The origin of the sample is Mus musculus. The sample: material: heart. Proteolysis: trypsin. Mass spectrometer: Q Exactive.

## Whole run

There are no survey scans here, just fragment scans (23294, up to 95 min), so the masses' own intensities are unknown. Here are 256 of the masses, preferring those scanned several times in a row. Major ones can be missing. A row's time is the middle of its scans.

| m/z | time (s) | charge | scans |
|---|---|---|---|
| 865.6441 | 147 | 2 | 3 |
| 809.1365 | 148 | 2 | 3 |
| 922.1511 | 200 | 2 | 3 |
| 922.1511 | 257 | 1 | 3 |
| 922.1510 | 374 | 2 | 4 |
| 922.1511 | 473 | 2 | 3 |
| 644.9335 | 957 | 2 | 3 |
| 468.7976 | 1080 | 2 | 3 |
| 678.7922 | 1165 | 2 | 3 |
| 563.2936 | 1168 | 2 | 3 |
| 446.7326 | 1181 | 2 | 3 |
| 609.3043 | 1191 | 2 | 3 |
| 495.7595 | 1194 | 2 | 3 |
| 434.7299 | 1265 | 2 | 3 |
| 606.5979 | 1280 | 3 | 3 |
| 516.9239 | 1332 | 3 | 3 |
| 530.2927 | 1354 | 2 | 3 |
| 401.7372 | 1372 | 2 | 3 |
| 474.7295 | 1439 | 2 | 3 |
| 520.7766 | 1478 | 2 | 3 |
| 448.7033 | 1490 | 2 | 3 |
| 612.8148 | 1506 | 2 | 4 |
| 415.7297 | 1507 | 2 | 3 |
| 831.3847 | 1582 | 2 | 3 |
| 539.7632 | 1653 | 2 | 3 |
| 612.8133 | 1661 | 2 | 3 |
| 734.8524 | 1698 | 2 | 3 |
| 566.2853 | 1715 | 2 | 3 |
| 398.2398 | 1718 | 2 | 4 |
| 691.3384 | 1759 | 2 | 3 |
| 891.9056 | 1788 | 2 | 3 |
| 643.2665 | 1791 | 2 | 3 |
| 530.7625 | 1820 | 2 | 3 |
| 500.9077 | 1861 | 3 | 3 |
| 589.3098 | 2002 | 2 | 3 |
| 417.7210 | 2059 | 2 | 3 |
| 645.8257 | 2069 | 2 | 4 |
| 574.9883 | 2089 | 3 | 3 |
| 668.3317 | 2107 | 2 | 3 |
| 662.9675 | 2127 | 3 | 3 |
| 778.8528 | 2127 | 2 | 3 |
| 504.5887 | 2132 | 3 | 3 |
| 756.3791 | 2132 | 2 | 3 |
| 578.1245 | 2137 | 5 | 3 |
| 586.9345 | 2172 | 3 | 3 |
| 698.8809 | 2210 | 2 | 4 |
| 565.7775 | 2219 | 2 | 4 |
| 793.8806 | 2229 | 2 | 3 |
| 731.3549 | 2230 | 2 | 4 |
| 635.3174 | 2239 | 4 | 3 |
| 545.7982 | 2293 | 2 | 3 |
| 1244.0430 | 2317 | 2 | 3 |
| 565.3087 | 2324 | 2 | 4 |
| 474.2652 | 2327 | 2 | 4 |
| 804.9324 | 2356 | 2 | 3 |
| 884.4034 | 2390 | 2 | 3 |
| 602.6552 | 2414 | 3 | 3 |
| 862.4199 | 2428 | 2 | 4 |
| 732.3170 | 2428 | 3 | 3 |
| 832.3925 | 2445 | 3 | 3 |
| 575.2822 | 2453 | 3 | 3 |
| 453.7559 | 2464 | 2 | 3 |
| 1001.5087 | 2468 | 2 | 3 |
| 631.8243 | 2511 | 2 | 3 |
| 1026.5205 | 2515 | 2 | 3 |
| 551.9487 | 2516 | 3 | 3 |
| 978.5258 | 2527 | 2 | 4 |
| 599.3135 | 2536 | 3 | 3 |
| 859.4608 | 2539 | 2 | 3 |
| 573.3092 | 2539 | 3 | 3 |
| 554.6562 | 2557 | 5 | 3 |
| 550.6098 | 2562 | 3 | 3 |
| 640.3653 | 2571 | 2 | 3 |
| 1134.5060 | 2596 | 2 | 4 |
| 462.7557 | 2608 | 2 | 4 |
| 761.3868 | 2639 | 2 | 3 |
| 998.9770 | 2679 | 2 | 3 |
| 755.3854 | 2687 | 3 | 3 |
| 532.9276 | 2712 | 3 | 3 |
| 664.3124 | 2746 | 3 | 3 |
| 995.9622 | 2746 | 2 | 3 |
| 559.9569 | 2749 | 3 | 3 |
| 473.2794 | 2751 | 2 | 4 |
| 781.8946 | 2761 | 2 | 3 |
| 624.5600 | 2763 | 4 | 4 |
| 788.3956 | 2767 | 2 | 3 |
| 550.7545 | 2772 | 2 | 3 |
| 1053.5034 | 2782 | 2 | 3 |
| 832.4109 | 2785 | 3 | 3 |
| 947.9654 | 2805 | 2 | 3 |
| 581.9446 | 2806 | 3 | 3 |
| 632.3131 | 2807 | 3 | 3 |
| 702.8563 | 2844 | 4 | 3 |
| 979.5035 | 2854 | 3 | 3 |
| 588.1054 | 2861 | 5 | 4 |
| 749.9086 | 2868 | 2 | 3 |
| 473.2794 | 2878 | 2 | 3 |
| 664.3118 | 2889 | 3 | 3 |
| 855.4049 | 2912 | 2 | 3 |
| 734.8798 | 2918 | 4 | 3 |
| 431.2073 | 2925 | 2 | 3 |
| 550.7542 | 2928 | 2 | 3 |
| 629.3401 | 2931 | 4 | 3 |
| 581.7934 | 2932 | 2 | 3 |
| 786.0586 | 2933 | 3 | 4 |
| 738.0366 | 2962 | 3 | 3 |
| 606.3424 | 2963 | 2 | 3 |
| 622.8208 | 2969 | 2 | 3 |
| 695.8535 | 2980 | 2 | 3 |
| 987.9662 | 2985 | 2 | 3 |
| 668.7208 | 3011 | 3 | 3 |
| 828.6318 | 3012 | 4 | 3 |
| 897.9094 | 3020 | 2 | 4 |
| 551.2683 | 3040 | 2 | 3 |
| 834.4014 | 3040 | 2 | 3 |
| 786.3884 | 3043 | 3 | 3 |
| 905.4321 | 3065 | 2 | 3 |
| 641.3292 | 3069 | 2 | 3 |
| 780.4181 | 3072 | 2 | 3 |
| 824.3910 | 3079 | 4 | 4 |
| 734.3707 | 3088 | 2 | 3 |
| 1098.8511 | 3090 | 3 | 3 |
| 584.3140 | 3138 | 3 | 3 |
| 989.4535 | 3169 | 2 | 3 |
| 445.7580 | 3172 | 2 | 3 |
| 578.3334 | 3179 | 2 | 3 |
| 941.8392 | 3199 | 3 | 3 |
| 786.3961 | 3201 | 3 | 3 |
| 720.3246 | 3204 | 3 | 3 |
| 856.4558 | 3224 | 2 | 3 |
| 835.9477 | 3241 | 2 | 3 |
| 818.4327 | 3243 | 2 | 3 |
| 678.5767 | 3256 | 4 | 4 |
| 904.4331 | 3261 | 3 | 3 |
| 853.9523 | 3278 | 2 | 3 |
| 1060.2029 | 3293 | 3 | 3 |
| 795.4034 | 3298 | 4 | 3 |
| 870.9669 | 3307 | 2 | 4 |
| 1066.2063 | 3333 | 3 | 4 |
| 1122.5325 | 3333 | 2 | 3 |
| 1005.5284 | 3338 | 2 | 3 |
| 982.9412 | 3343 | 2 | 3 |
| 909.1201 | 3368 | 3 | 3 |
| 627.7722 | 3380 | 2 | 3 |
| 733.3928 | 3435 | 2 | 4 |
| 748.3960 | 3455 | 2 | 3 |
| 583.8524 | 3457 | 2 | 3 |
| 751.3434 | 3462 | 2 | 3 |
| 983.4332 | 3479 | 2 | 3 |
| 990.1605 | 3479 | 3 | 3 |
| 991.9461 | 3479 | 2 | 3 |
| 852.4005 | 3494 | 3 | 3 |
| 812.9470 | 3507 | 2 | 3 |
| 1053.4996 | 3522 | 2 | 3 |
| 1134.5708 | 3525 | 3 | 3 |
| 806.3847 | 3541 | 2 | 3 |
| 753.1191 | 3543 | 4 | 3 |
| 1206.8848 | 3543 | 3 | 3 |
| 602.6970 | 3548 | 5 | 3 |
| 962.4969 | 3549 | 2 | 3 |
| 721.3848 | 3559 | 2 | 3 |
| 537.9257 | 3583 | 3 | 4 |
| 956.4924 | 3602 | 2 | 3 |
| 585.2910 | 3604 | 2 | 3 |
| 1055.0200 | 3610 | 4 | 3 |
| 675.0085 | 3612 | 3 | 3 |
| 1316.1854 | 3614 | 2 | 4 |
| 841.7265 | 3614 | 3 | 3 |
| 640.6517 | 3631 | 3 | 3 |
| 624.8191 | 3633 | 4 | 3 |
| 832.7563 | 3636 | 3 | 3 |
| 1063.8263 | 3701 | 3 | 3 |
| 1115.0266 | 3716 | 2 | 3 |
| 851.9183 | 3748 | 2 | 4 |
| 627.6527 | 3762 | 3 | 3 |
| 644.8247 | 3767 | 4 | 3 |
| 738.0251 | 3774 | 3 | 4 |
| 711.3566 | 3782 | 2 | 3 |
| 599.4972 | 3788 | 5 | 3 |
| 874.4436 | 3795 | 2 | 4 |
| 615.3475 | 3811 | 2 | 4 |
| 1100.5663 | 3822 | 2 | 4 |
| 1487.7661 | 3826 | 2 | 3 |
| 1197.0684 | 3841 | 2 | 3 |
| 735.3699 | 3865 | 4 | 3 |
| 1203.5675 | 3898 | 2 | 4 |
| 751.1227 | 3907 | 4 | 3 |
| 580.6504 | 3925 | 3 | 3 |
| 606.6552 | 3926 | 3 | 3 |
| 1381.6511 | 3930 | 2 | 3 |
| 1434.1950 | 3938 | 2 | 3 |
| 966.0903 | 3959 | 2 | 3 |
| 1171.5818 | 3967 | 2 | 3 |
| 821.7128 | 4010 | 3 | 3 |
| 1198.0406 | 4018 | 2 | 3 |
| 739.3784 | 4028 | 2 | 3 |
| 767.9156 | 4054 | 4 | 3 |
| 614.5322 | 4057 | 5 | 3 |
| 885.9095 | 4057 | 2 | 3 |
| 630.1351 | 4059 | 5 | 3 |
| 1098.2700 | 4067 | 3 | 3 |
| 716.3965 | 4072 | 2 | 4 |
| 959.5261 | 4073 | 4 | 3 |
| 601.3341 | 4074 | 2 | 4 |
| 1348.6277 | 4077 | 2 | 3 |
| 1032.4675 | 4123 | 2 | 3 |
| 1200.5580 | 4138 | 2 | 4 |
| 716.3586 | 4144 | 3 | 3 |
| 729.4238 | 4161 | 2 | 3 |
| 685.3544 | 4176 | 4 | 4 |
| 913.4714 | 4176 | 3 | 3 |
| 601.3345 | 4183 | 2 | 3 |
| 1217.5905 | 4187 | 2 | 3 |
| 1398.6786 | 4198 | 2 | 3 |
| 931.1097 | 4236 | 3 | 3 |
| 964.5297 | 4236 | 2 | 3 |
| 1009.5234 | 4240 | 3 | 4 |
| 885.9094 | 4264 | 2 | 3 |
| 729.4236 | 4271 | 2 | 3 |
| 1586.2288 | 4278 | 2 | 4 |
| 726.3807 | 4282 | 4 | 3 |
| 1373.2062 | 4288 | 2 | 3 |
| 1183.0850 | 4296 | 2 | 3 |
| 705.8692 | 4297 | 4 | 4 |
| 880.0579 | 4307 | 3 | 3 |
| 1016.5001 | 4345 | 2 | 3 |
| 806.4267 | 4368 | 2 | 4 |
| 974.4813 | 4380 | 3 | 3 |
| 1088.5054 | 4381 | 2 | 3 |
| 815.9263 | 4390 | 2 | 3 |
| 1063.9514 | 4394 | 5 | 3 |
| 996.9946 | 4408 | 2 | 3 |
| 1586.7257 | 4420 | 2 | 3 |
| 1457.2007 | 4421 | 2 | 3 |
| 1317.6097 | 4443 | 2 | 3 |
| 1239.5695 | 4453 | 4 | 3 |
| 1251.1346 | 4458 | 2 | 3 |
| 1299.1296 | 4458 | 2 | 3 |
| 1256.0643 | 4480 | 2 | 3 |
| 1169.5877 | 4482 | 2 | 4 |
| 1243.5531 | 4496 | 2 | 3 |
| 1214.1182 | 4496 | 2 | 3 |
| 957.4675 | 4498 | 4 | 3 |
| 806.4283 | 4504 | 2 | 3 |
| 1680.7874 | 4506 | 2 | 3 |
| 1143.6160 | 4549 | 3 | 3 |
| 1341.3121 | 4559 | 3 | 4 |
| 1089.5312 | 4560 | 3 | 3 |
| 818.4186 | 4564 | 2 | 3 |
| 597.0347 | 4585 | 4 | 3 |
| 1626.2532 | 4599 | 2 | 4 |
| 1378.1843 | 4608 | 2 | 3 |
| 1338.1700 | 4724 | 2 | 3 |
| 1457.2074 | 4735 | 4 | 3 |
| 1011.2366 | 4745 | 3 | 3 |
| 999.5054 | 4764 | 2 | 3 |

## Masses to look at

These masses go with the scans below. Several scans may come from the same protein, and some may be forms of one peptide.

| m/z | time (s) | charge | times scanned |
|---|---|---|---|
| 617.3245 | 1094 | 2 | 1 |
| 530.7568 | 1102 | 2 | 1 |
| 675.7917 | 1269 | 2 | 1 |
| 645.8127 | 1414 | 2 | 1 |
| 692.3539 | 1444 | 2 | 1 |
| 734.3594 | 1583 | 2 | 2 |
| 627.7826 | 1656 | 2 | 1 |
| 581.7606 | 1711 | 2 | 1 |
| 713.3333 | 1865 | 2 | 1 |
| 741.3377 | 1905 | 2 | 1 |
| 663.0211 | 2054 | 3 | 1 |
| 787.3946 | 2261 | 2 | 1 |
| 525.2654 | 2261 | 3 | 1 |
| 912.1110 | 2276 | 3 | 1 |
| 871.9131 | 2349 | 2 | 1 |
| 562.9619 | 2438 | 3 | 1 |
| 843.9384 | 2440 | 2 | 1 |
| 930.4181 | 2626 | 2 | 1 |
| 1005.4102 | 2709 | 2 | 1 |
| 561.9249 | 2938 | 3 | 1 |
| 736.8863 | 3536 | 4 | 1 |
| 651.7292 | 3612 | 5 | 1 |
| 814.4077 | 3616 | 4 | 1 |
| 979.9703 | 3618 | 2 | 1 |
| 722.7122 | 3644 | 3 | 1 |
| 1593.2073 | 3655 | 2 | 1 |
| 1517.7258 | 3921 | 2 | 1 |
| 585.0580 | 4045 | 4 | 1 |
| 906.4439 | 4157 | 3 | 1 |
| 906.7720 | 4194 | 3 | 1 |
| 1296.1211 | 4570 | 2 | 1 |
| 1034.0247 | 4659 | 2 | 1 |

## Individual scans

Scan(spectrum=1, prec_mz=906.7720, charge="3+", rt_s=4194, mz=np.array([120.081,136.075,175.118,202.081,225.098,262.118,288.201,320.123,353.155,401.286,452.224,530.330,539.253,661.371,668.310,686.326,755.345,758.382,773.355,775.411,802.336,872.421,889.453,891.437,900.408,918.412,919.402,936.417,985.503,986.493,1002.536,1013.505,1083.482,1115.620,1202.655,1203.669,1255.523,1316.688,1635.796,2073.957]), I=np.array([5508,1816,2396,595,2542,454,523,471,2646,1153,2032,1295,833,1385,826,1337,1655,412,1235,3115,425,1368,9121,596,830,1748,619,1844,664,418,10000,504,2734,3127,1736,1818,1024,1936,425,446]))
Peak assignments: 175.118 -> y1 +R, 288.201 -> y2 +I, 401.286 -> y3 +L, 530.330 -> y4 +E, 661.371 -> y5 +M, 775.411 -> y6 +N, 889.453 -> y7 +N, 1002.536 -> y8 +L, 1115.620 -> y9 +L, 1202.655 -> y10 +S, 1316.688 -> y11 +N, 1635.796 -> y14 +N[Deamidated]GF, 225.098 -> b2 +SH, 353.155 -> b3 +Q, 452.224 -> b4 +V, 539.253 -> b5 +S, 686.326 -> b6 +F, 773.355 -> b7 +S, 936.417 -> b8 +Y, 1083.482 -> b9 +F, 1255.523 -> b11 +N[Deamidated]G, 802.336 -> b14^2+ +FNS, 758.382 -> y6-NH3, 872.421 -> y7-NH3, 985.503 -> y8-NH3, 668.310 -> b6-H2O, 755.345 -> b7-H2O, 918.412 -> b8-H2O, 919.402 -> b8-NH3, 202.081 -> int NS, 262.118 -> int FN, 320.123 -> int FN[Deamidated]G, 120.081 -> imm F, 136.075 -> imm Y, 1203.669 -> y10 isotope
Top hit: SHQVSFSYFN[Deamidated]GFNSLLNNMELIR
Confidence: very likely
Protein: Electrogenic aspartate/glutamate antiporter SLC25A13, mitochondrial (Slc25a13, Q9QXX4)

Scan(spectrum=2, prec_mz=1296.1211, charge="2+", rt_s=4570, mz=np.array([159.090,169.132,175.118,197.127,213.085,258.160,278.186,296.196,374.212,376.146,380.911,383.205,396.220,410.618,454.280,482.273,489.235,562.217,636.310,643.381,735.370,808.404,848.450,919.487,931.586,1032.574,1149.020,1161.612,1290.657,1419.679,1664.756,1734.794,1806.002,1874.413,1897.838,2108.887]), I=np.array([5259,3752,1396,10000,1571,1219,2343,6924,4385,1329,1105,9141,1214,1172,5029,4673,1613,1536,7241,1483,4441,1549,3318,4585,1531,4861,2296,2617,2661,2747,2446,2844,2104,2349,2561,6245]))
Peak assignments: 175.118 -> y1 +R, 374.212 -> y3 +QA, 489.235 -> y4 +D, 636.310 -> y5 +F, 735.370 -> y6 +V, 848.450 -> y7 +L, 919.487 -> y8 +A, 1032.574 -> y9 +L, 1161.612 -> y10 +E, 1290.657 -> y11 +E, 1419.679 -> y12 +E, 1734.794 -> y15 +ADE, 1897.838 -> y16 +Y, 197.127 -> b2 +VP, 296.196 -> b3 +V, 482.273 -> b4 +W, 278.186 -> b3-H2O, 169.132 -> a2, 454.280 -> a4, 213.085 -> int PD, 376.146 -> int PDY, 383.205 -> int PVW, 159.090 -> imm W
Top hit: VPVWPDYADEEEELALVFDQAR
Confidence: near certain
Protein: Isoform 3 of Titin (Ttn, A2ASS6-3)

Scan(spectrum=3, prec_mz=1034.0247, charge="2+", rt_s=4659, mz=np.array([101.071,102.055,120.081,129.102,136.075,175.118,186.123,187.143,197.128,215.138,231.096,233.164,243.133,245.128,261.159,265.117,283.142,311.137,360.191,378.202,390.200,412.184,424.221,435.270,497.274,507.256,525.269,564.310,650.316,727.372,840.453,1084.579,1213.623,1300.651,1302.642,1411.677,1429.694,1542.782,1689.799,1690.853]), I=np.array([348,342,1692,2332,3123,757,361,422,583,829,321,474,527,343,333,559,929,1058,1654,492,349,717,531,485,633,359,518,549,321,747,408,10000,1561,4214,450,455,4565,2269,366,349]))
Peak assignments: 175.118 -> y1 +R, 435.270 -> y3 +IF, 564.310 -> y4 +E, 727.372 -> y5 +Y, 840.453 -> y6 +L, 1084.579 -> y8 +PF, 1213.623 -> y9 +E, 1300.651 -> y10 +S, 1429.694 -> y11 +E, 1542.782 -> y12 +L, 215.138 -> b2 +LT, 378.202 -> b3 +Y, 525.269 -> b4 +F, 1411.677 -> y11-H2O, 197.128 -> b2-H2O, 360.191 -> b3-H2O, 507.256 -> b4-H2O, 187.143 -> a2, 497.274 -> a4, 233.164 -> int FL-CO, 243.133 -> int LE, 245.128 -> int PF, 261.159 -> int FL, 265.117 -> int TY, 283.142 -> int YF-CO, 311.137 -> int YF, 390.200 -> int FLE, 412.184 -> int TYF, 424.221 -> int YFL, 650.316 -> int PFLYE, 102.055 -> imm E, 120.081 -> imm F, 136.075 -> imm Y
Top hit: LTYFLESEPFLYEIFR
Confidence: near certain
Protein: Popeye domain-containing protein 1 (Popdc1, Q9ES83)

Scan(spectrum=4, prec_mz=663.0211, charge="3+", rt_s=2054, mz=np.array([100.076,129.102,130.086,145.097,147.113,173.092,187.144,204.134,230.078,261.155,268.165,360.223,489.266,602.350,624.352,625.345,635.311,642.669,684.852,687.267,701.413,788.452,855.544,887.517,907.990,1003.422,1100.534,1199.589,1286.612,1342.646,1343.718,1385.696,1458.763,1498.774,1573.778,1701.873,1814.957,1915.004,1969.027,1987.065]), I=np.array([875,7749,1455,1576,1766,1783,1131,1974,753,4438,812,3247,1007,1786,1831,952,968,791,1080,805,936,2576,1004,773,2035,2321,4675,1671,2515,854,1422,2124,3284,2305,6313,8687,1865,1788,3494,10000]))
Peak assignments: 147.113 -> y1 +K, 204.134 -> y2 +G, 261.155 -> y3 +G, 360.223 -> y4 +V, 489.266 -> y5 +E, 602.350 -> y6 +L, 701.413 -> y7 +V, 788.452 -> y8 +S, 887.517 -> y9 +V, 1343.718 -> y13, 1458.763 -> y14 +D, 1573.778 -> y15 +D, 1701.873 -> y16 +K, 1814.957 -> y17 +L, 907.990 -> y17^2+, 173.092 -> b2 +AT, 1100.534 -> b10, 1199.589 -> b11 +V, 1385.696 -> b13 +SV, 1498.774 -> b14 +L, 129.102 -> y1-H2O, 130.086 -> y1-NH3, 268.165 -> b3-H2O, 635.311 -> b12-NH3^2+, 145.097 -> a2
Top hit: ATLKDDRGQDVSVLEVGGK
Confidence: near certain
Protein: Myomesin 2 (Myom2, Q14BI5)

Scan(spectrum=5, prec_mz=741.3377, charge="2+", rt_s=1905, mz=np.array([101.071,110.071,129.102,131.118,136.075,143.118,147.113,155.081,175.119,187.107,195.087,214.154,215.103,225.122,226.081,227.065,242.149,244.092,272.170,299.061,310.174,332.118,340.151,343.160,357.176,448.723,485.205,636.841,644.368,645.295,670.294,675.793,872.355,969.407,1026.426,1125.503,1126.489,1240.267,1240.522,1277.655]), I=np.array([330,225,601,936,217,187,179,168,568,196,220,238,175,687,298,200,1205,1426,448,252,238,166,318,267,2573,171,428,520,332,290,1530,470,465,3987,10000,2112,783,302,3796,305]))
Peak assignments: 175.119 -> y1 +R, 670.294 -> y5, 872.355 -> y7 +SD, 969.407 -> y8 +P, 485.205 -> y8^2+, 1026.426 -> y9 +G, 1125.503 -> y10 +V, 1240.522 -> y11 +D, 242.149 -> b2 +IQ, 357.176 -> b3 +D, 675.793 -> y12-H2O^2+, 225.122 -> b2-NH3, 340.151 -> b3-NH3, 1126.489 -> b11-H2O, 214.154 -> a2, 155.081 -> int GP, 187.107 -> int DV-CO, 215.103 -> int DV, 244.092 -> int QD, 343.160 -> int QDV, 101.071 -> imm Q, 136.075 -> imm Y
Top hit: IQDVGPSDC[Carbamidomethyl]ATYR
Confidence: near certain
Protein: Isoform 3 of Titin (Ttn, A2ASS6-3) (or a close relative)

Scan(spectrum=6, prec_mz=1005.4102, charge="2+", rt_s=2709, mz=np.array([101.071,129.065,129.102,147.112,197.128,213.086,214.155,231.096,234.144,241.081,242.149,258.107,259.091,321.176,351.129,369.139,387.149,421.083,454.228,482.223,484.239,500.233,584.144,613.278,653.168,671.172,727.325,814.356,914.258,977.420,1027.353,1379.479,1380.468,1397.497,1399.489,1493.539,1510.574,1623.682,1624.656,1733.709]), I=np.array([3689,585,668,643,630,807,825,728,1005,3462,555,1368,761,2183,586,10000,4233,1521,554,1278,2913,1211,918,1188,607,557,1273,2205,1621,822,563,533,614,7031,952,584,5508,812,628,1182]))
Peak assignments: 147.112 -> y1 +K, 234.144 -> y2 +S, 1623.682 -> y14, 258.107 -> b3 +ADA, 387.149 -> b4 +E, 500.233 -> b5 +L, 129.102 -> y1-H2O, 369.139 -> b4-H2O, 482.223 -> b5-H2O
Top hit: ADAELDDPESEDM[Oxidation]ERGSK
Confidence: very likely
Protein: Voltage-dependent calcium channel subunit alpha-2/delta-2 (Cacna2d2, Q6PHS9)

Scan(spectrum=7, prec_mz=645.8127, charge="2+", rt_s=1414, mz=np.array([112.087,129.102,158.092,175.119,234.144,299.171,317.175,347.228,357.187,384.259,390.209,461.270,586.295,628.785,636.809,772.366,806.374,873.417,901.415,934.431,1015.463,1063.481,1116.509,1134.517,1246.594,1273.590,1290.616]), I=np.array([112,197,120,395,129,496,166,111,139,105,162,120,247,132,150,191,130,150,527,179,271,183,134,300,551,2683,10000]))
Peak assignments: 175.119 -> y1 +R, 390.209 -> y3 +NT, 806.374 -> y6 +TWE, 934.431 -> y7 +Q, 1063.481 -> y8 +E, 1134.517 -> y9 +A, 357.187 -> b3 +RAE, 586.295 -> b5 +QT, 772.366 -> b6 +W, 901.415 -> b7 +E, 1015.463 -> b8 +N, 1116.509 -> b9 +T, 158.092 -> y1-NH3, 873.417 -> a7, 636.809 -> precursor-H2O^2+, 1290.616 -> precursor, 112.087 -> imm R-NH3
Top hit: RAEQTWENTR
Confidence: near certain
Protein: Isoform 3 of Titin (Ttn, A2ASS6-3)

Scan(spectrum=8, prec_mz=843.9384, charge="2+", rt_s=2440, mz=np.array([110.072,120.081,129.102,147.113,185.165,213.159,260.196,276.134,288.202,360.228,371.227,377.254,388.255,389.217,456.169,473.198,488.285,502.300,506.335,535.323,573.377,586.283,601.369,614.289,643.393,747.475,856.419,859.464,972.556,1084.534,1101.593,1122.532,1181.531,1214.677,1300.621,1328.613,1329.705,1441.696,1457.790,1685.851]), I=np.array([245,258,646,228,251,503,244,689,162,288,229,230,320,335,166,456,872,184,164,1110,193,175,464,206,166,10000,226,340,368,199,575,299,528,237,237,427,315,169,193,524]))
Peak assignments: 147.113 -> y1 +K, 506.335 -> y4 +FLV, 643.393 -> y5 +H, 859.464 -> y7 +SE, 972.556 -> y8 +L, 1101.593 -> y9 +E, 1214.677 -> y10 +I, 1329.705 -> y11 +D, 1457.790 -> y12 +K, 473.198 -> b4, 586.283 -> b5 +I, 1328.613 -> b11, 1441.696 -> b12 +L, 129.102 -> y1-H2O, 456.169 -> b4-NH3, 1300.621 -> a11, 360.228 -> int FLV, 110.072 -> imm H, 120.081 -> imm F
Top hit: NDKDIELSEHFLVK
Confidence: near certain
Protein: Myomesin 2 (Myom2, Q14BI5)

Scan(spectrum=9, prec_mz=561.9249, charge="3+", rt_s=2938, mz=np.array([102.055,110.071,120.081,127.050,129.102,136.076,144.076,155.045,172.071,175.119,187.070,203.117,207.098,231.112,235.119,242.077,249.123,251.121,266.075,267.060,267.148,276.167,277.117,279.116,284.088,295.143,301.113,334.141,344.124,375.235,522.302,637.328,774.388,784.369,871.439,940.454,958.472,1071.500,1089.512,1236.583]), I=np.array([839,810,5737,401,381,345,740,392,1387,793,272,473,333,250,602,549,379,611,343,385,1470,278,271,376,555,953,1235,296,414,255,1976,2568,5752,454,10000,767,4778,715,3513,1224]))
Peak assignments: 175.119 -> y1 +R, 276.167 -> y2 +T, 375.235 -> y3 +V, 522.302 -> y4 +F, 637.328 -> y5 +D, 774.388 -> y6 +H, 871.439 -> y7 +P, 958.472 -> y8 +S, 1089.512 -> y9 +M, 1236.583 -> y10 +F, 172.071 -> b2 +NG, 301.113 -> b3 +E, 940.454 -> y8-H2O, 1071.500 -> y9-H2O, 155.045 -> b2-NH3, 284.088 -> b3-NH3, 144.076 -> a2, 187.070 -> int GE, 235.119 -> int PH, 249.123 -> int EF-CO, 251.121 -> int FM-CO, 267.148 -> int FF-CO, 277.117 -> int EF, 279.116 -> int FM, 295.143 -> int FF, 334.141 -> int GEF, 102.055 -> imm E, 110.071 -> imm H, 120.081 -> imm F
Top hit: NGEFFMSPHDFVTR
Confidence: near certain
Protein: Electrogenic aspartate/glutamate antiporter SLC25A13, mitochondrial (Slc25a13, Q9QXX4)

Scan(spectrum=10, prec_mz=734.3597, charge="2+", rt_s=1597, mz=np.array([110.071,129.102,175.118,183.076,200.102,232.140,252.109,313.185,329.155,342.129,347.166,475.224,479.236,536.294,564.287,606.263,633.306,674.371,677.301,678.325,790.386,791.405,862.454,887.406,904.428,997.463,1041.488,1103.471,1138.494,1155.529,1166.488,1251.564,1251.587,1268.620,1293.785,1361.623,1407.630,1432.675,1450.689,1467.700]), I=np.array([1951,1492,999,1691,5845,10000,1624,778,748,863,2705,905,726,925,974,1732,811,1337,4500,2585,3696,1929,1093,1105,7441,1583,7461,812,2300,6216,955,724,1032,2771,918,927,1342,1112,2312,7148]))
Peak assignments: 674.371 -> y6, 997.463 -> y8 +YC[Carbamidomethyl], 129.102 -> y1-H2O
Top hit: KNEVYC[Carbamidomethyl]PTTVEK
Confidence: toss-up
Protein: Isoform 3 of Titin (Ttn, A2ASS6-3), if the peptide is right

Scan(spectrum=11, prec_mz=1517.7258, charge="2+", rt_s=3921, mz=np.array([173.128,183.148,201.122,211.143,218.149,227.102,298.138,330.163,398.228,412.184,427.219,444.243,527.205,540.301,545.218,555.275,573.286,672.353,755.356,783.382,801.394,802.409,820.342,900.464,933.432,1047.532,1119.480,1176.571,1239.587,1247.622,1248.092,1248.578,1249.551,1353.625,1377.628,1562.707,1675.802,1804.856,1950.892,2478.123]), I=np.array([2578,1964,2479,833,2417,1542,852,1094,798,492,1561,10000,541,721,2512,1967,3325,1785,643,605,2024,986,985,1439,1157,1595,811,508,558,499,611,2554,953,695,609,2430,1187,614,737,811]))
Peak assignments: 218.149 -> y2 +AK, 444.243 -> y4 +PE, 573.286 -> y5 +E, 672.353 -> y6 +V, 801.394 -> y7 +E, 900.464 -> y8 +V, 1047.532 -> y9 +F, 1176.571 -> y10 +E, 1247.622 -> y11 +A, 1562.707 -> y14 +GEE, 1675.802 -> y15 +L, 201.122 -> b2 +SL, 330.163 -> b3 +E, 427.219 -> b4 +P, 540.301 -> b5 +L, 555.275 -> y5-H2O, 783.382 -> y7-H2O, 2478.123 -> y24-NH3, 173.128 -> a2, 183.148 -> int PL-CO, 211.143 -> int PL, 227.102 -> int EP, 298.138 -> int PEA, 545.218 -> int PSSGTD
Top hit: SLEPLPSSGTDFGALGEEAEFVEVEPEAK
Confidence: near certain
Protein: Sorting and assembly machinery component 50 homolog (Samm50, Q8BGH2)

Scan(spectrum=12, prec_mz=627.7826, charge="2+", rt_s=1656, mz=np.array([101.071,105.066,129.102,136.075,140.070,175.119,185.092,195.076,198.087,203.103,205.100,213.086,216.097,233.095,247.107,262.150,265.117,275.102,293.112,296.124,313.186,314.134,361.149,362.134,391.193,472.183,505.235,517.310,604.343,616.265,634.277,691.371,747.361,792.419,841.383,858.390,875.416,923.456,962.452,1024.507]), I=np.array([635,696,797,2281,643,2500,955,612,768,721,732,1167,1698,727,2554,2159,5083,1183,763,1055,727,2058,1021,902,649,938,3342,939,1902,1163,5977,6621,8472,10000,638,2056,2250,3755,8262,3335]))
Peak assignments: 175.119 -> y1 +R, 262.150 -> y2 +S, 391.193 -> y3 +E, 505.235 -> y4 +N, 634.277 -> y5 +E, 747.361 -> y6 +L, 875.416 -> y7 +Q, 962.452 -> y8 +S, 293.112 -> b2 +EY, 616.265 -> y5-H2O, 858.390 -> y7-NH3, 275.102 -> b2-H2O, 362.134 -> b3-H2O, 265.117 -> a2, 198.087 -> int SQ-H2O, 216.097 -> int SQ, 101.071 -> imm Q, 136.075 -> imm Y
Top hit: EYSQLENESR
Confidence: near certain
Protein: Isoform 3 of Titin (Ttn, A2ASS6-3)
Probable second peptide in the scan: ETTMTSSTQIR/2 at m/z 627.80, with 517.310 -> y4, 604.343 -> y5, 691.371 -> y6, 792.419 -> y7, 923.456 -> y8, 1024.507 -> y9

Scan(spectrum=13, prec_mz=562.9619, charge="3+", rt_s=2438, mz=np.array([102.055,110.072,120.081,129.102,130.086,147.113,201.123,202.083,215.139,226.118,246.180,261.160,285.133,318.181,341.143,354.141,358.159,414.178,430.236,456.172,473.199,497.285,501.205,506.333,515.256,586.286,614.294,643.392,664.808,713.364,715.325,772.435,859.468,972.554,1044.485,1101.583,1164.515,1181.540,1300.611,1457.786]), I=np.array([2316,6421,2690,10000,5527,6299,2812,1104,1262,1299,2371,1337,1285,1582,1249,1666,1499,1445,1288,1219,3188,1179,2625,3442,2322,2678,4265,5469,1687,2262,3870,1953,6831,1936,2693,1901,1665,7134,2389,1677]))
The same neutral mass as scan 8, at another charge and at about the same time. Shared peaks include scan 8's b5, y1, y4, y5, y7, y8, y9 and y12.
Peak assignments: 147.113 -> y1 +K, 246.180 -> y2 +V, 506.333 -> y4 +FL, 643.392 -> y5 +H, 772.435 -> y6 +E, 859.468 -> y7 +S, 430.236 -> y7^2+, 972.554 -> y8 +L, 1101.583 -> y9 +E, 1457.786 -> y12 +KDI, 473.199 -> b4, 586.286 -> b5 +I, 715.325 -> b6 +E, 1044.485 -> b9 +LSE, 1181.540 -> b10 +H, 664.808 -> b11^2+ +F, 129.102 -> y1-H2O, 130.086 -> y1-NH3, 341.143 -> b3-NH3, 456.172 -> b4-NH3, 285.133 -> b5-NH3^2+, 1164.515 -> b10-NH3, 202.083 -> a2, 201.123 -> int LS, 261.160 -> int FL, 354.141 -> int SEH, 358.159 -> int DIE, 414.178 -> int EHF, 497.285 -> int HFLV, 501.205 -> int SEHF, 102.055 -> imm E, 110.072 -> imm H, 120.081 -> imm F
Top hit: NDKDIELSEHFLVK
Confidence: near certain
Protein: Myomesin 2 (Myom2, Q14BI5)

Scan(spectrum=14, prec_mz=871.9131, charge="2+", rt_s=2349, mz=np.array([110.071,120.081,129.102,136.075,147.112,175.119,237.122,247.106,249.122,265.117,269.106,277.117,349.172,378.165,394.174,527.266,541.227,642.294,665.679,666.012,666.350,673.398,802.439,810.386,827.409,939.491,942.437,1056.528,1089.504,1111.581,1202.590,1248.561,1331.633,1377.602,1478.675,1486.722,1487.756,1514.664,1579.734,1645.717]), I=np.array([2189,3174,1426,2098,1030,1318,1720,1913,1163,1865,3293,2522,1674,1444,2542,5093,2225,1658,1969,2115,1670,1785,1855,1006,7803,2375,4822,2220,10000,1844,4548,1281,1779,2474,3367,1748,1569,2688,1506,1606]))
Peak assignments: 175.119 -> y1 +R, 527.266 -> y4 +SHQ, 642.294 -> y5 +D, 827.409 -> y7 +GK, 942.437 -> y8 +D, 1089.504 -> y9 +F, 1202.590 -> y10 +I, 1331.633 -> y11 +E, 1579.734 -> y13 +TF, 265.117 -> b2 +YT, 541.227 -> b4 +FE, 810.386 -> y7-NH3, 247.106 -> b2-H2O, 394.174 -> b3-H2O, 237.122 -> a2, 249.122 -> int TF, 277.117 -> int FE, 378.165 -> int TFE, 110.071 -> imm H, 120.081 -> imm F, 136.075 -> imm Y
Top hit: YTFEIFDGKDSHQR
Confidence: near certain
Protein: Myomesin 2 (Myom2, Q14BI5)

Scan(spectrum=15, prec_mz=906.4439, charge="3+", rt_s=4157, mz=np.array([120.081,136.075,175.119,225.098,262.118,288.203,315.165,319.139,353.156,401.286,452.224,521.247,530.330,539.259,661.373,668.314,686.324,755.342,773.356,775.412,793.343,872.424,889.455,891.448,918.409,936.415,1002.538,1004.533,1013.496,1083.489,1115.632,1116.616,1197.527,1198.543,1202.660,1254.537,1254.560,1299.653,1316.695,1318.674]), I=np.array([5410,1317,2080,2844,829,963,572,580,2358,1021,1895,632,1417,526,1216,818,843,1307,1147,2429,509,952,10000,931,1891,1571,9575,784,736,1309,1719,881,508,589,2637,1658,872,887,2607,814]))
Compared with scan 1, this peptide measures about 0.98 Da lighter. Recurring here: scan 1's y4, y5, y6, y7, y8, y9, y10 and y11. Moved by the same mass: that scan's b11 to 1254.560.
Peak assignments: 175.119 -> y1 +R, 288.203 -> y2 +I, 401.286 -> y3 +L, 530.330 -> y4 +E, 661.373 -> y5 +M, 775.412 -> y6 +N, 889.455 -> y7 +N, 1002.538 -> y8 +L, 1115.632 -> y9 +L, 1202.660 -> y10 +S, 1316.695 -> y11 +N, 891.448 -> y15^2+, 225.098 -> b2 +SH, 353.156 -> b3 +Q, 452.224 -> b4 +V, 539.259 -> b5 +S, 686.324 -> b6 +F, 773.356 -> b7 +S, 936.415 -> b8 +Y, 1083.489 -> b9 +F, 1197.527 -> b10 +N, 1254.560 -> b11 +G, 872.424 -> y7-NH3, 521.247 -> b5-H2O, 668.314 -> b6-H2O, 755.342 -> b7-H2O, 918.409 -> b8-H2O, 793.343 -> b14-NH3^2+, 262.118 -> int FN, 315.165 -> int QVS, 319.139 -> int FNG, 120.081 -> imm F, 136.075 -> imm Y
Top hit: SHQVSFSYFNGFNSLLNNMELIR
Confidence: near certain
Protein: Electrogenic aspartate/glutamate antiporter SLC25A13, mitochondrial (Slc25a13, Q9QXX4)

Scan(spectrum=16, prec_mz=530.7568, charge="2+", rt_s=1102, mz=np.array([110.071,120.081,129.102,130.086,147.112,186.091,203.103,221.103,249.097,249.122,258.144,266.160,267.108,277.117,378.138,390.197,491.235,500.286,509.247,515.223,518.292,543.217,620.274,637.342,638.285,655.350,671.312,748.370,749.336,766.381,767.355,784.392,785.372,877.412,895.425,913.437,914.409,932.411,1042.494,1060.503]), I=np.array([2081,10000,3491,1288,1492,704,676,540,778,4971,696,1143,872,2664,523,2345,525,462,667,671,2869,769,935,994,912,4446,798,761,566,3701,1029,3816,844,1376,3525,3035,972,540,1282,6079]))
Peak assignments: 147.112 -> y1 +K, 390.197 -> y3 +NE, 518.292 -> y4 +K, 655.350 -> y5 +H, 784.392 -> y6 +E, 913.437 -> y7 +E, 277.117 -> b2 +FE, 543.217 -> b4 +EH, 671.312 -> b5 +K, 129.102 -> y1-H2O, 130.086 -> y1-NH3, 258.144 -> y2-H2O, 500.286 -> y4-H2O, 637.342 -> y5-H2O, 766.381 -> y6-H2O, 895.425 -> y7-H2O, 249.122 -> a2, 515.223 -> a4, 1060.503 -> precursor, 249.097 -> int EH-H2O, 266.160 -> int HK, 267.108 -> int EH, 509.247 -> int EHKN, 110.071 -> imm H, 120.081 -> imm F
Top hit: FEEHKNEK
Confidence: near certain
Protein: NADH dehydrogenase [ubiquinone] 1 beta subcomplex subunit 9 (Ndufb9, Q9CQJ8)

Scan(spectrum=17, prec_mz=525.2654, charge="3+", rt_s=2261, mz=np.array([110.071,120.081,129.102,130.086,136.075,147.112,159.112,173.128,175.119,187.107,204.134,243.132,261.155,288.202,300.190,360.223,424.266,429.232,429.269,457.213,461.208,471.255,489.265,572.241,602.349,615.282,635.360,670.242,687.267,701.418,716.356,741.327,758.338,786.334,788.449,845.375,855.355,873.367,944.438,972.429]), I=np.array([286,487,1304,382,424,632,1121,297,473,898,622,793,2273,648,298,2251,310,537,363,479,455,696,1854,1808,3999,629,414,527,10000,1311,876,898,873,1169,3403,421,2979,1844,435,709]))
Relative to scan 4, the neutral mass is about 413.27 Da lighter. Recurring here: scan 4's y1, y2, y3, y4, y5, y6, y7 and y8. Shifted by that mass: scan 4's b10 to 687.267 (b6 here), b11 to 786.334 (b7 here), b13 to 972.429 (b9 here).
Peak assignments: 147.112 -> y1 +K, 204.134 -> y2 +G, 261.155 -> y3 +G, 360.223 -> y4 +V, 489.265 -> y5 +E, 602.349 -> y6 +L, 701.418 -> y7 +V, 788.449 -> y8 +S, 572.241 -> b5, 687.267 -> b6 +D, 786.334 -> b7 +V, 873.367 -> b8 +S, 972.429 -> b9 +V, 129.102 -> y1-H2O, 130.086 -> y1-NH3, 187.107 -> y2-NH3, 471.255 -> y5-H2O, 670.242 -> b6-NH3, 855.355 -> b8-H2O, 758.338 -> a7, 845.375 -> a8, 944.438 -> a9, 243.132 -> int LE, 300.190 -> int SVL, 429.232 -> int SVLE, 457.213 -> int DRGQ
Top hit: DDRGQDVSVLEVGGK
Confidence: near certain
Protein: Myomesin 2 (Myom2, Q14BI5)

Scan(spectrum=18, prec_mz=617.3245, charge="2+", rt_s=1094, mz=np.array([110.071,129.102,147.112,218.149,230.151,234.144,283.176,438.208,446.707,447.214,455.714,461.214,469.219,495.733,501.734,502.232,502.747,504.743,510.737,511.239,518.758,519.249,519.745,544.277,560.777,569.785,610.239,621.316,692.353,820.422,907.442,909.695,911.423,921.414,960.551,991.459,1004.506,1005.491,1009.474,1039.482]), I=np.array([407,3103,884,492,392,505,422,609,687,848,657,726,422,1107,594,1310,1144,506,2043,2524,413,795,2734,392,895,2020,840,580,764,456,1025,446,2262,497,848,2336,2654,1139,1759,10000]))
Peak assignments: 147.112 -> y1 +K, 218.149 -> y2 +A, 621.316 -> y6, 692.353 -> y7 +A, 820.422 -> y8 +Q, 907.442 -> y9 +S, 1004.506 -> y10 +P, 502.747 -> y10^2+, 230.151 -> b2 +KT, 544.277 -> b11^2+, 129.102 -> y1-H2O
Top hit: KTPSQATSSQAK
Confidence: near certain
Protein: Membrane-bound acylglycerophosphatidylinositol O-acyltransferase MBOAT7 (Mboat7, Q8CHK3)

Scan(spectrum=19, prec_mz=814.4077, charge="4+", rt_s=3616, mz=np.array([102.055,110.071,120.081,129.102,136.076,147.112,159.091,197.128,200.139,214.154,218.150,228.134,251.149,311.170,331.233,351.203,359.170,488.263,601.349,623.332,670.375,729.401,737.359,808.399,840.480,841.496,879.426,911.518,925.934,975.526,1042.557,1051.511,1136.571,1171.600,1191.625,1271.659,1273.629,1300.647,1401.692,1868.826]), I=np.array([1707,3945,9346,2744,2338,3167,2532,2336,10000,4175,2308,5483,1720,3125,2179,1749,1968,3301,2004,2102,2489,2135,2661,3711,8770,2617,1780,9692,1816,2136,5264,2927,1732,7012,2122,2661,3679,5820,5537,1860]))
Peak assignments: 147.112 -> y1 +K, 351.203 -> y3 +FG, 488.263 -> y4 +H, 601.349 -> y5 +L, 729.401 -> y6 +Q, 975.526 -> y8 +FV, 1191.625 -> y10 +SE, 925.934 -> y15^2+, 129.102 -> y1-H2O, 1136.571 -> b10-H2O, 1273.629 -> b11-H2O, 214.154 -> a2, 359.170 -> int PFN, 102.055 -> imm E, 110.071 -> imm H, 120.081 -> imm F, 159.091 -> imm W
Top hit: QIFGQTTIHQHIPFNWDSEFVQLHFGK
Confidence: very likely
Protein: Electrogenic aspartate/glutamate antiporter SLC25A13, mitochondrial (Slc25a13, Q9QXX4)

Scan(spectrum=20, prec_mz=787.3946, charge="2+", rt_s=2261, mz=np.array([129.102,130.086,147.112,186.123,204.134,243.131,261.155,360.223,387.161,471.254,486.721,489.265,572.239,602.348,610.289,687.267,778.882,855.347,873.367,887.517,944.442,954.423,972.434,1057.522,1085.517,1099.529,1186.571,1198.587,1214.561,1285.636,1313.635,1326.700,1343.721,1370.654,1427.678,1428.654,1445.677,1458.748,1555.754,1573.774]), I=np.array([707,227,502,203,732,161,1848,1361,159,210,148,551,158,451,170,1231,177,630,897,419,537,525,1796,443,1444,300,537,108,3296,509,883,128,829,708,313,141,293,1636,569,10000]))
Same neutral mass as scan 17, at another charge and at about the same time. Recurring here: scan 17's b8, b9, y1, y2, y3, y4, y5 and y6.
Peak assignments: 147.112 -> y1 +K, 204.134 -> y2 +G, 261.155 -> y3 +G, 360.223 -> y4 +V, 489.265 -> y5 +E, 602.348 -> y6 +L, 887.517 -> y9 +VSV, 1343.721 -> y13, 1458.748 -> y14 +D, 387.161 -> b3 +DDR, 572.239 -> b5 +GQ, 687.267 -> b6 +D, 873.367 -> b8 +VS, 972.434 -> b9 +V, 486.721 -> b9^2+, 1085.517 -> b10 +L, 1214.561 -> b11 +E, 1313.635 -> b12 +V, 1370.654 -> b13 +G, 1427.678 -> b14 +G, 129.102 -> y1-H2O, 130.086 -> y1-NH3, 186.123 -> y2-H2O, 471.254 -> y5-H2O, 1326.700 -> y13-NH3, 954.423 -> b9-H2O, 944.442 -> a9, 1057.522 -> a10, 1186.571 -> a11, 1285.636 -> a12, 778.882 -> precursor-NH3^2+, 1573.774 -> precursor, 243.131 -> int LE
Top hit: DDRGQDVSVLEVGGK
Confidence: near certain
Protein: Myomesin 2 (Myom2, Q14BI5)

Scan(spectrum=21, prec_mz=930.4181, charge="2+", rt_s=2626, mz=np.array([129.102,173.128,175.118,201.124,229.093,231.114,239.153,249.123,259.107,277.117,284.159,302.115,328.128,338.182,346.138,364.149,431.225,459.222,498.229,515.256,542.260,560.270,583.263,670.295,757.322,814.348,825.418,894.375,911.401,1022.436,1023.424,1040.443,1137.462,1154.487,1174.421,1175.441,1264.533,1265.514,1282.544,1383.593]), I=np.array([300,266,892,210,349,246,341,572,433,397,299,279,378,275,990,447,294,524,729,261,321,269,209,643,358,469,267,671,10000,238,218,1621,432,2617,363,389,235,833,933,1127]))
Peak assignments: 175.118 -> y1 +R, 338.182 -> y2 +Y, 583.263 -> y4 +NM, 670.295 -> y5 +S, 757.322 -> y6 +S, 814.348 -> y7 +G, 911.401 -> y8 +P, 1040.443 -> y9 +E, 1154.487 -> y10 +N, 1282.544 -> y11 +Q, 1383.593 -> y12 +T, 277.117 -> b2 +EF, 364.149 -> b3 +S, 894.375 -> y8-NH3, 1022.436 -> y9-H2O, 1023.424 -> y9-NH3, 1137.462 -> y10-NH3, 1264.533 -> y11-H2O, 1265.514 -> y11-NH3, 259.107 -> b2-H2O, 346.138 -> b3-H2O, 459.222 -> b4-H2O, 560.270 -> b5-H2O, 249.123 -> a2, 173.128 -> int SL-CO, 201.124 -> int SL
Top hit: EFSLTQNEPGSSNMYR
Confidence: near certain
Protein: Isoform 3 of Titin (Ttn, A2ASS6-3)

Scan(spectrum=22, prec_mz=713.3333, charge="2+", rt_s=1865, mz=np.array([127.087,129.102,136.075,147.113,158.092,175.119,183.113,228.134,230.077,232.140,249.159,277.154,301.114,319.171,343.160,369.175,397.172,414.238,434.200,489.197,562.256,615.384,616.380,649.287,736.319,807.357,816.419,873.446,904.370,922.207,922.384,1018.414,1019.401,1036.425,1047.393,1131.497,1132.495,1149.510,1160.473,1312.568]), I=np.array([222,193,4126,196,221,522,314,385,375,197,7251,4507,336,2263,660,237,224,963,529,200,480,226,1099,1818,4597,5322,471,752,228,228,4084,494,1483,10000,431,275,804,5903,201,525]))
Peak assignments: 175.119 -> y1 +R, 232.140 -> y2 +G, 319.171 -> y3 +S, 434.200 -> y4 +D, 562.256 -> y5 +Q, 649.287 -> y6 +S, 736.319 -> y7 +S, 807.357 -> y8 +A, 922.384 -> y9 +D, 1036.425 -> y10 +N, 1149.510 -> y11 +I, 1312.568 -> y12 +Y, 277.154 -> b2 +LY, 158.092 -> y1-NH3, 904.370 -> y9-H2O, 1018.414 -> y10-H2O, 1019.401 -> y10-NH3, 1131.497 -> y11-H2O, 249.159 -> a2, 228.134 -> int IN, 230.077 -> int ND, 301.114 -> int NDA, 343.160 -> int IND, 136.075 -> imm Y
Top hit: LYINDASSQDSGR
Confidence: near certain
Protein: Isoform 3 of Titin (Ttn, A2ASS6-3)

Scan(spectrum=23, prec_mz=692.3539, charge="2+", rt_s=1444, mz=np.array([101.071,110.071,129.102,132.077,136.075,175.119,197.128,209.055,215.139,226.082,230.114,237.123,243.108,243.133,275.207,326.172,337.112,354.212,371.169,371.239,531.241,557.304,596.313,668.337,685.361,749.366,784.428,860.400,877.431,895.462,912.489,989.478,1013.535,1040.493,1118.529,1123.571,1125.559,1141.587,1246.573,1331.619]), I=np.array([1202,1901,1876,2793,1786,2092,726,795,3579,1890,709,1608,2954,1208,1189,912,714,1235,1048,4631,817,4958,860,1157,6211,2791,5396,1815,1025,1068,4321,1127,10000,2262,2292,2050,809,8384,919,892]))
Peak assignments: 175.119 -> y1 +R, 371.239 -> y3 +PV, 557.304 -> y5 +GE, 685.361 -> y6 +Q, 784.428 -> y7 +V, 912.489 -> y8 +Q, 1013.535 -> y9 +T, 1141.587 -> y10 +Q, 243.108 -> b2 +NQ, 371.169 -> b3 +Q, 354.212 -> y3-NH3, 668.337 -> y6-NH3, 895.462 -> y8-NH3, 226.082 -> b2-NH3, 197.128 -> int PV, 230.114 -> int QT, 326.172 -> int EPV, 101.071 -> imm Q
Top hit: NQQTQVQGEPVR
Confidence: near certain
Protein: Isoform 3 of Titin (Ttn, A2ASS6-3)

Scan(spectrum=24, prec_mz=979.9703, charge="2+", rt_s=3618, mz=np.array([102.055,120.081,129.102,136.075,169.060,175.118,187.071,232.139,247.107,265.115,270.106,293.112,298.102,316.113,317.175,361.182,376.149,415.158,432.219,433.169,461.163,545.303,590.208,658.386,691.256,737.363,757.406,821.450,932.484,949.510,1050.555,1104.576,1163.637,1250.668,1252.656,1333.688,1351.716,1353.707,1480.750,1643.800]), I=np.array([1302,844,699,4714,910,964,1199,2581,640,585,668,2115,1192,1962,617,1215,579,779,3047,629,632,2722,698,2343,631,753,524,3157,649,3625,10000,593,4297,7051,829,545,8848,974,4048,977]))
Peak assignments: 175.118 -> y1 +R, 232.139 -> y2 +G, 361.182 -> y3 +E, 432.219 -> y4 +A, 545.303 -> y5 +L, 658.386 -> y6 +L, 821.450 -> y7 +Y, 949.510 -> y8 +Q, 1050.555 -> y9 +T, 1163.637 -> y10 +L, 1250.668 -> y11 +S, 1351.716 -> y12 +T, 1480.750 -> y13 +E, 187.071 -> b2 +EG, 316.113 -> b3 +E, 932.484 -> y8-NH3, 169.060 -> b2-H2O, 298.102 -> b3-H2O, 461.163 -> b4-H2O, 590.208 -> b5-H2O, 691.256 -> b6-H2O, 102.055 -> a1, 265.115 -> int EY-CO, 293.112 -> int EY, 136.075 -> imm Y
Top hit: EGEYETSLTQYLLAEGR
Confidence: near certain
Protein: Isoform 3 of Titin (Ttn, A2ASS6-3)

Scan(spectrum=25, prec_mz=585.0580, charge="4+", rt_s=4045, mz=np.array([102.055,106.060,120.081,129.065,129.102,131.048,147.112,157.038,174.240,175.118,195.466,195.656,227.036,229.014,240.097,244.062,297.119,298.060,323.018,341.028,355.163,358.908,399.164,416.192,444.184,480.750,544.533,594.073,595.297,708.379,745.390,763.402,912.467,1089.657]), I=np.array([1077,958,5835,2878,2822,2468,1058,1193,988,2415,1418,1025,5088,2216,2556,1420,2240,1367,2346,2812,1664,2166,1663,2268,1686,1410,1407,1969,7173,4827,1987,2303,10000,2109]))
Peak assignments: nothing assigned
Top hit: unidentified

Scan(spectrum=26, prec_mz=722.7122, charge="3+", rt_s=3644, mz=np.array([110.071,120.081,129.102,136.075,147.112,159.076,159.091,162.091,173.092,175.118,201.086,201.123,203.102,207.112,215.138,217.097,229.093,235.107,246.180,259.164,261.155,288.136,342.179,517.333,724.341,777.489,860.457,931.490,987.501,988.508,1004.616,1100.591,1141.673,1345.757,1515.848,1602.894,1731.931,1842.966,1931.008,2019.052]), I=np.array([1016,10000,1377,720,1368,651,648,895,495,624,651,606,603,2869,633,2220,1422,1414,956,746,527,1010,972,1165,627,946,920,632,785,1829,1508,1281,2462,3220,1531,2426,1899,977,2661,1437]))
Peak assignments: 147.112 -> y1 +K, 246.180 -> y2 +V, 517.333 -> y5 +TGL, 777.489 -> y7 +FI, 1004.616 -> y9 +NL, 1141.673 -> y10 +H, 1345.757 -> y12 +GF, 1515.848 -> y14 +GI, 1602.894 -> y15 +S, 1731.931 -> y16 +E, 2019.052 -> y19 +SAE, 235.107 -> b2 +FS, 129.102 -> y1-H2O, 1842.966 -> y17-H2O, 217.097 -> b2-H2O, 288.136 -> b3-H2O, 207.112 -> a2, 159.076 -> int SA, 173.092 -> int AE-CO, 201.086 -> int AE, 215.138 -> int IT, 110.071 -> imm H, 120.081 -> imm F
Top hit: FSAEESGIGFHNLFITGLVK
Confidence: near certain
Protein: Isoform 3 of Titin (Ttn, A2ASS6-3) (or a close relative)

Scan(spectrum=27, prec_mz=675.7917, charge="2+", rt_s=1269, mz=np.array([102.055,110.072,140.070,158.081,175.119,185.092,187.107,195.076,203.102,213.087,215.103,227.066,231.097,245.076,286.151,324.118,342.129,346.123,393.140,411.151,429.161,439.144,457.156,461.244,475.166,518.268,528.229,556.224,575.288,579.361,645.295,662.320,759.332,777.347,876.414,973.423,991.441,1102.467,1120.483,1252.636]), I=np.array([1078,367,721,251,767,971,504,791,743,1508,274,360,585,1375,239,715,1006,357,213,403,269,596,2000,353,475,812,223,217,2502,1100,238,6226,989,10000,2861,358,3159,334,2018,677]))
Peak assignments: 175.119 -> y1 +R, 461.244 -> y4 +GTQ, 518.268 -> y5 +G, 575.288 -> y6 +G, 662.320 -> y7 +S, 777.347 -> y8 +D, 876.414 -> y9 +V, 991.441 -> y10 +D, 1120.483 -> y11 +E, 231.097 -> b2 +ET, 475.166 -> b4 +ED, 286.151 -> y2-NH3, 645.295 -> y7-NH3, 759.332 -> y8-H2O, 973.423 -> y10-H2O, 1102.467 -> y11-H2O, 213.087 -> b2-H2O, 342.129 -> b3-H2O, 457.156 -> b4-H2O, 556.224 -> b5-H2O, 102.055 -> a1, 203.102 -> a2, 187.107 -> int DV-CO, 215.103 -> int DV, 227.066 -> int ED-H2O, 245.076 -> int ED, 346.123 -> int TED
Top hit: ETEDVDSGGGTQR
Confidence: near certain
Protein: Isoform 3 of Titin (Ttn, A2ASS6-3)

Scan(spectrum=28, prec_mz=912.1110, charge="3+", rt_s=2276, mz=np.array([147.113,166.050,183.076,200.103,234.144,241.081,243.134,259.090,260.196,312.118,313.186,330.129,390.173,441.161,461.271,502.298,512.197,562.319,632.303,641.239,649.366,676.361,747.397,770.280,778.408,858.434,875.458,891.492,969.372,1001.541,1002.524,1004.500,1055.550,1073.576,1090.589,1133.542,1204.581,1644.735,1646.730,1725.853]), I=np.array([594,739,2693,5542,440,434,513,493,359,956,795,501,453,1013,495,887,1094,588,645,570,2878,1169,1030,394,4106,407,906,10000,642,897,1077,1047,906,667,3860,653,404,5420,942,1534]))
Peak assignments: nothing assigned
Top hit: no confident match

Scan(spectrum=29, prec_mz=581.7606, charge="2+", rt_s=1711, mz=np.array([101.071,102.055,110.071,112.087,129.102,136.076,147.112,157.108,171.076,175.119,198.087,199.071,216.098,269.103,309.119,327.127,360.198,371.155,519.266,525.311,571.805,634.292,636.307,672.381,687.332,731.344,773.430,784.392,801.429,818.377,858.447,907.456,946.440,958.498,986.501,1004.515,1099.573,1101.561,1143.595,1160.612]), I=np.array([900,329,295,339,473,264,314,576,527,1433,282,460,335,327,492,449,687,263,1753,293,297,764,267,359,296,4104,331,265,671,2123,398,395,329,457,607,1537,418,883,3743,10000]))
Peak assignments: 175.119 -> y1 +R, 519.266 -> y4 +SAW, 634.292 -> y5 +D, 731.344 -> y6 +P, 818.377 -> y7 +S, 946.440 -> y8 +Q, 157.108 -> y1-H2O, 199.071 -> b2-H2O, 327.127 -> b3-H2O, 102.055 -> a1, 371.155 -> int PDSA, 101.071 -> imm Q, 112.087 -> imm R-NH3
Top hit: ESQSPDSAWR
Confidence: near certain
Protein: Sorbin and SH3 domain-containing protein 2 (Sorbs2, Q3UTJ2)

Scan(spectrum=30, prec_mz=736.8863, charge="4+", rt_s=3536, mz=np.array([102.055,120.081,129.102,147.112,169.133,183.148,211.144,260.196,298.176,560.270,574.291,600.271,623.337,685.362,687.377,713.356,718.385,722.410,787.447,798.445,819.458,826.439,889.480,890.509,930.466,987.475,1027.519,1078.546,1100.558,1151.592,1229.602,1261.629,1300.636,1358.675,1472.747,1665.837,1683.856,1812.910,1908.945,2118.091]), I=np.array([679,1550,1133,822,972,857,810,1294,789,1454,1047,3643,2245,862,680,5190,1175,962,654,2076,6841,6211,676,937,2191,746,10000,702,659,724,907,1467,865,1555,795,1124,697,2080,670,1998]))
Peak assignments: 147.112 -> y1 +K, 260.196 -> y2 +L, 623.337 -> y5 +TFD, 722.410 -> y6 +V, 819.458 -> y7 +P, 1908.945 -> y16, 600.271 -> b5, 713.356 -> b6 +I, 826.439 -> b7 +L, 1151.592 -> b10 +PLD, 1683.856 -> b14, 1812.910 -> b15 +E, 129.102 -> y1-H2O, 685.362 -> a6, 798.445 -> a7, 183.148 -> int LP-CO, 211.144 -> int LP, 298.176 -> int PVT, 560.270 -> int PVTFD, 102.055 -> imm E, 120.081 -> imm F
Top hit: GRQEEILPLDQEKFELEAPVTFDLK
Confidence: near certain
Protein: Isoform 3 of Titin (Ttn, A2ASS6-3)

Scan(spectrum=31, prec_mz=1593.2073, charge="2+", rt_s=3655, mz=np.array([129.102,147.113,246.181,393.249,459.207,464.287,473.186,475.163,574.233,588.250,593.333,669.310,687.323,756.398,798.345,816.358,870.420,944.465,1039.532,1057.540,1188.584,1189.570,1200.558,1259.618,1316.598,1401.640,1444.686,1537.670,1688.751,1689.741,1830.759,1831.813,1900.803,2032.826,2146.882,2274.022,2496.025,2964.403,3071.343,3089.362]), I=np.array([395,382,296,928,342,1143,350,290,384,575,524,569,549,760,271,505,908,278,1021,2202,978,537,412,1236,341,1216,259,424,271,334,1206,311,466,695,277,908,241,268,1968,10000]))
Peak assignments: nothing assigned
Top hit: no reliable match

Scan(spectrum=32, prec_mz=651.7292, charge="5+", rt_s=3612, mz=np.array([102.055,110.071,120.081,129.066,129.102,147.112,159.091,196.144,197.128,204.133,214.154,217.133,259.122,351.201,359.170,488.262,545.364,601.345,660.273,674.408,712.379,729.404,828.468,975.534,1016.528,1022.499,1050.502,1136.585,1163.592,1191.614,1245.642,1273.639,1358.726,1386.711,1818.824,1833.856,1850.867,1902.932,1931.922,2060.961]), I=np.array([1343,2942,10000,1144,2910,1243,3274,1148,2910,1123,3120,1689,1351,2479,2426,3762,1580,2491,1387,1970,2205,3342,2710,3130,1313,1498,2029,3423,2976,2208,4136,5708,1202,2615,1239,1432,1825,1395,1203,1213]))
Same neutral mass as scan 19, at another charge and at about the same time. The peaks in common include scan 19's y1, y3, y4, y5, y6, y8 and y10.
Peak assignments: 147.112 -> y1 +K, 204.133 -> y2 +G, 351.201 -> y3 +F, 488.262 -> y4 +H, 601.345 -> y5 +L, 729.404 -> y6 +Q, 828.468 -> y7 +V, 975.534 -> y8 +F, 1191.614 -> y10 +SE, 1850.867 -> y15, 129.102 -> y1-H2O, 712.379 -> y6-NH3, 1833.856 -> y15-NH3, 1136.585 -> b10-H2O, 1273.639 -> b11-H2O, 1386.711 -> b12-H2O, 1931.922 -> b16-NH3, 214.154 -> a2, 359.170 -> int PFN, 660.273 -> int PFNWD, 102.055 -> imm E, 110.071 -> imm H, 120.081 -> imm F, 159.091 -> imm W
Top hit: QIFGQTTIHQHIPFNWDSEFVQLHFGK
Confidence: very likely
Protein: Electrogenic aspartate/glutamate antiporter SLC25A13, mitochondrial (Slc25a13, Q9QXX4)

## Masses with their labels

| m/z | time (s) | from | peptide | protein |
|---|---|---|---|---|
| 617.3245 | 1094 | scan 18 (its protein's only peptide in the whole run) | KTPSQATSSQAK | Mboat7 (rests on one peptide) |
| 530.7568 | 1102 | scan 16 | FEEHKNEK | Ndufb9 |
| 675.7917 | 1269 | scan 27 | ETEDVDSGGGTQR | Ttn |
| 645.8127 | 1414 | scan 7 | RAEQTWENTR | Ttn |
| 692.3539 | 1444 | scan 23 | NQQTQVQGEPVR | Ttn |
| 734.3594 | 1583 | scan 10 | KNEVYC[Carbamidomethyl]PTTVEK (uncertain) | Ttn, if the peptide is right |
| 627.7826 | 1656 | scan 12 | EYSQLENESR | Ttn |
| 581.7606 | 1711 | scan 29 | ESQSPDSAWR | Sorbs2 |
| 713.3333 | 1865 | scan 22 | LYINDASSQDSGR | Ttn |
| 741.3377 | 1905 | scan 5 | IQDVGPSDC[Carbamidomethyl]ATYR | Ttn (or a close relative) |
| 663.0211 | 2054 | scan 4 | ATLKDDRGQDVSVLEVGGK | Myom2 |
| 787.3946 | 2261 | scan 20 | DDRGQDVSVLEVGGK | Myom2 |
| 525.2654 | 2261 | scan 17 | DDRGQDVSVLEVGGK | Myom2 |
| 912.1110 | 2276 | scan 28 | unknown | - |
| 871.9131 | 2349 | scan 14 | YTFEIFDGKDSHQR | Myom2 |
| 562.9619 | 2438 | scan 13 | NDKDIELSEHFLVK | Myom2 |
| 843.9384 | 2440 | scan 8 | NDKDIELSEHFLVK | Myom2 |
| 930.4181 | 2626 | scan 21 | EFSLTQNEPGSSNMYR | Ttn |
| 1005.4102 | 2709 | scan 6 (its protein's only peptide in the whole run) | ADAELDDPESEDM[Oxidation]ERGSK | Cacna2d2 (rests on one peptide) |
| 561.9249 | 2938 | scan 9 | NGEFFMSPHDFVTR | Slc25a13 |
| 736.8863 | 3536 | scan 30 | GRQEEILPLDQEKFELEAPVTFDLK | Ttn |
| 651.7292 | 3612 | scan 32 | QIFGQTTIHQHIPFNWDSEFVQLHFGK | Slc25a13 |
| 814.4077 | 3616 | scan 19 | QIFGQTTIHQHIPFNWDSEFVQLHFGK | Slc25a13 |
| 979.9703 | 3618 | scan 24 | EGEYETSLTQYLLAEGR | Ttn |
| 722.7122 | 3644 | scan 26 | FSAEESGIGFHNLFITGLVK | Ttn (or a close relative) |
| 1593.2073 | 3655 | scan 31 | unknown | - |
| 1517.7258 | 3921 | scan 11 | SLEPLPSSGTDFGALGEEAEFVEVEPEAK | Samm50 |
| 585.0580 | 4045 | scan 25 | unknown | - |
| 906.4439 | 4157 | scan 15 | SHQVSFSYFNGFNSLLNNMELIR | Slc25a13 |
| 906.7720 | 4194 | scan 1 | SHQVSFSYFN[Deamidated]GFNSLLNNMELIR | Slc25a13 |
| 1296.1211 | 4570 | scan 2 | VPVWPDYADEEEELALVFDQAR | Ttn |
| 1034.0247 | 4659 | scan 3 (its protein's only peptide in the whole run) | LTYFLESEPFLYEIFR | Popdc1 (rests on one peptide) |

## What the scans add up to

- Scans 1, 9, 15, 19 and 32: 3 peptides of Electrogenic aspartate/glutamate antiporter SLC25A13, mitochondrial (Slc25a13, Q9QXX4). These scans cover residues 30-43, 114-140 and 212-234 of its 676 residues.
- Scans 2, 5, 7, 12, 21, 22, 23, 24, 26, 27 and 30: 11 peptides of Isoform 3 of Titin (Ttn, A2ASS6-3). These scans cover residues 3571-3580, 3851-3863, 4005-4026, 4172-4184, 4211-4220, 4228-4239, 4448-4463, 4499-4523, 4790-4806, 5344-5356 and 5463-5482 of its 5508 residues. 2 of the peptides could also come from a close relative. Scan 10 may belong here too.
- Scans 4, 8, 13, 14, 17 and 20: 4 peptides of Myomesin 2 (Myom2, Q14BI5). These scans cover residues 1200-1218, 1301-1314 and 1381-1394 of its 1463 residues.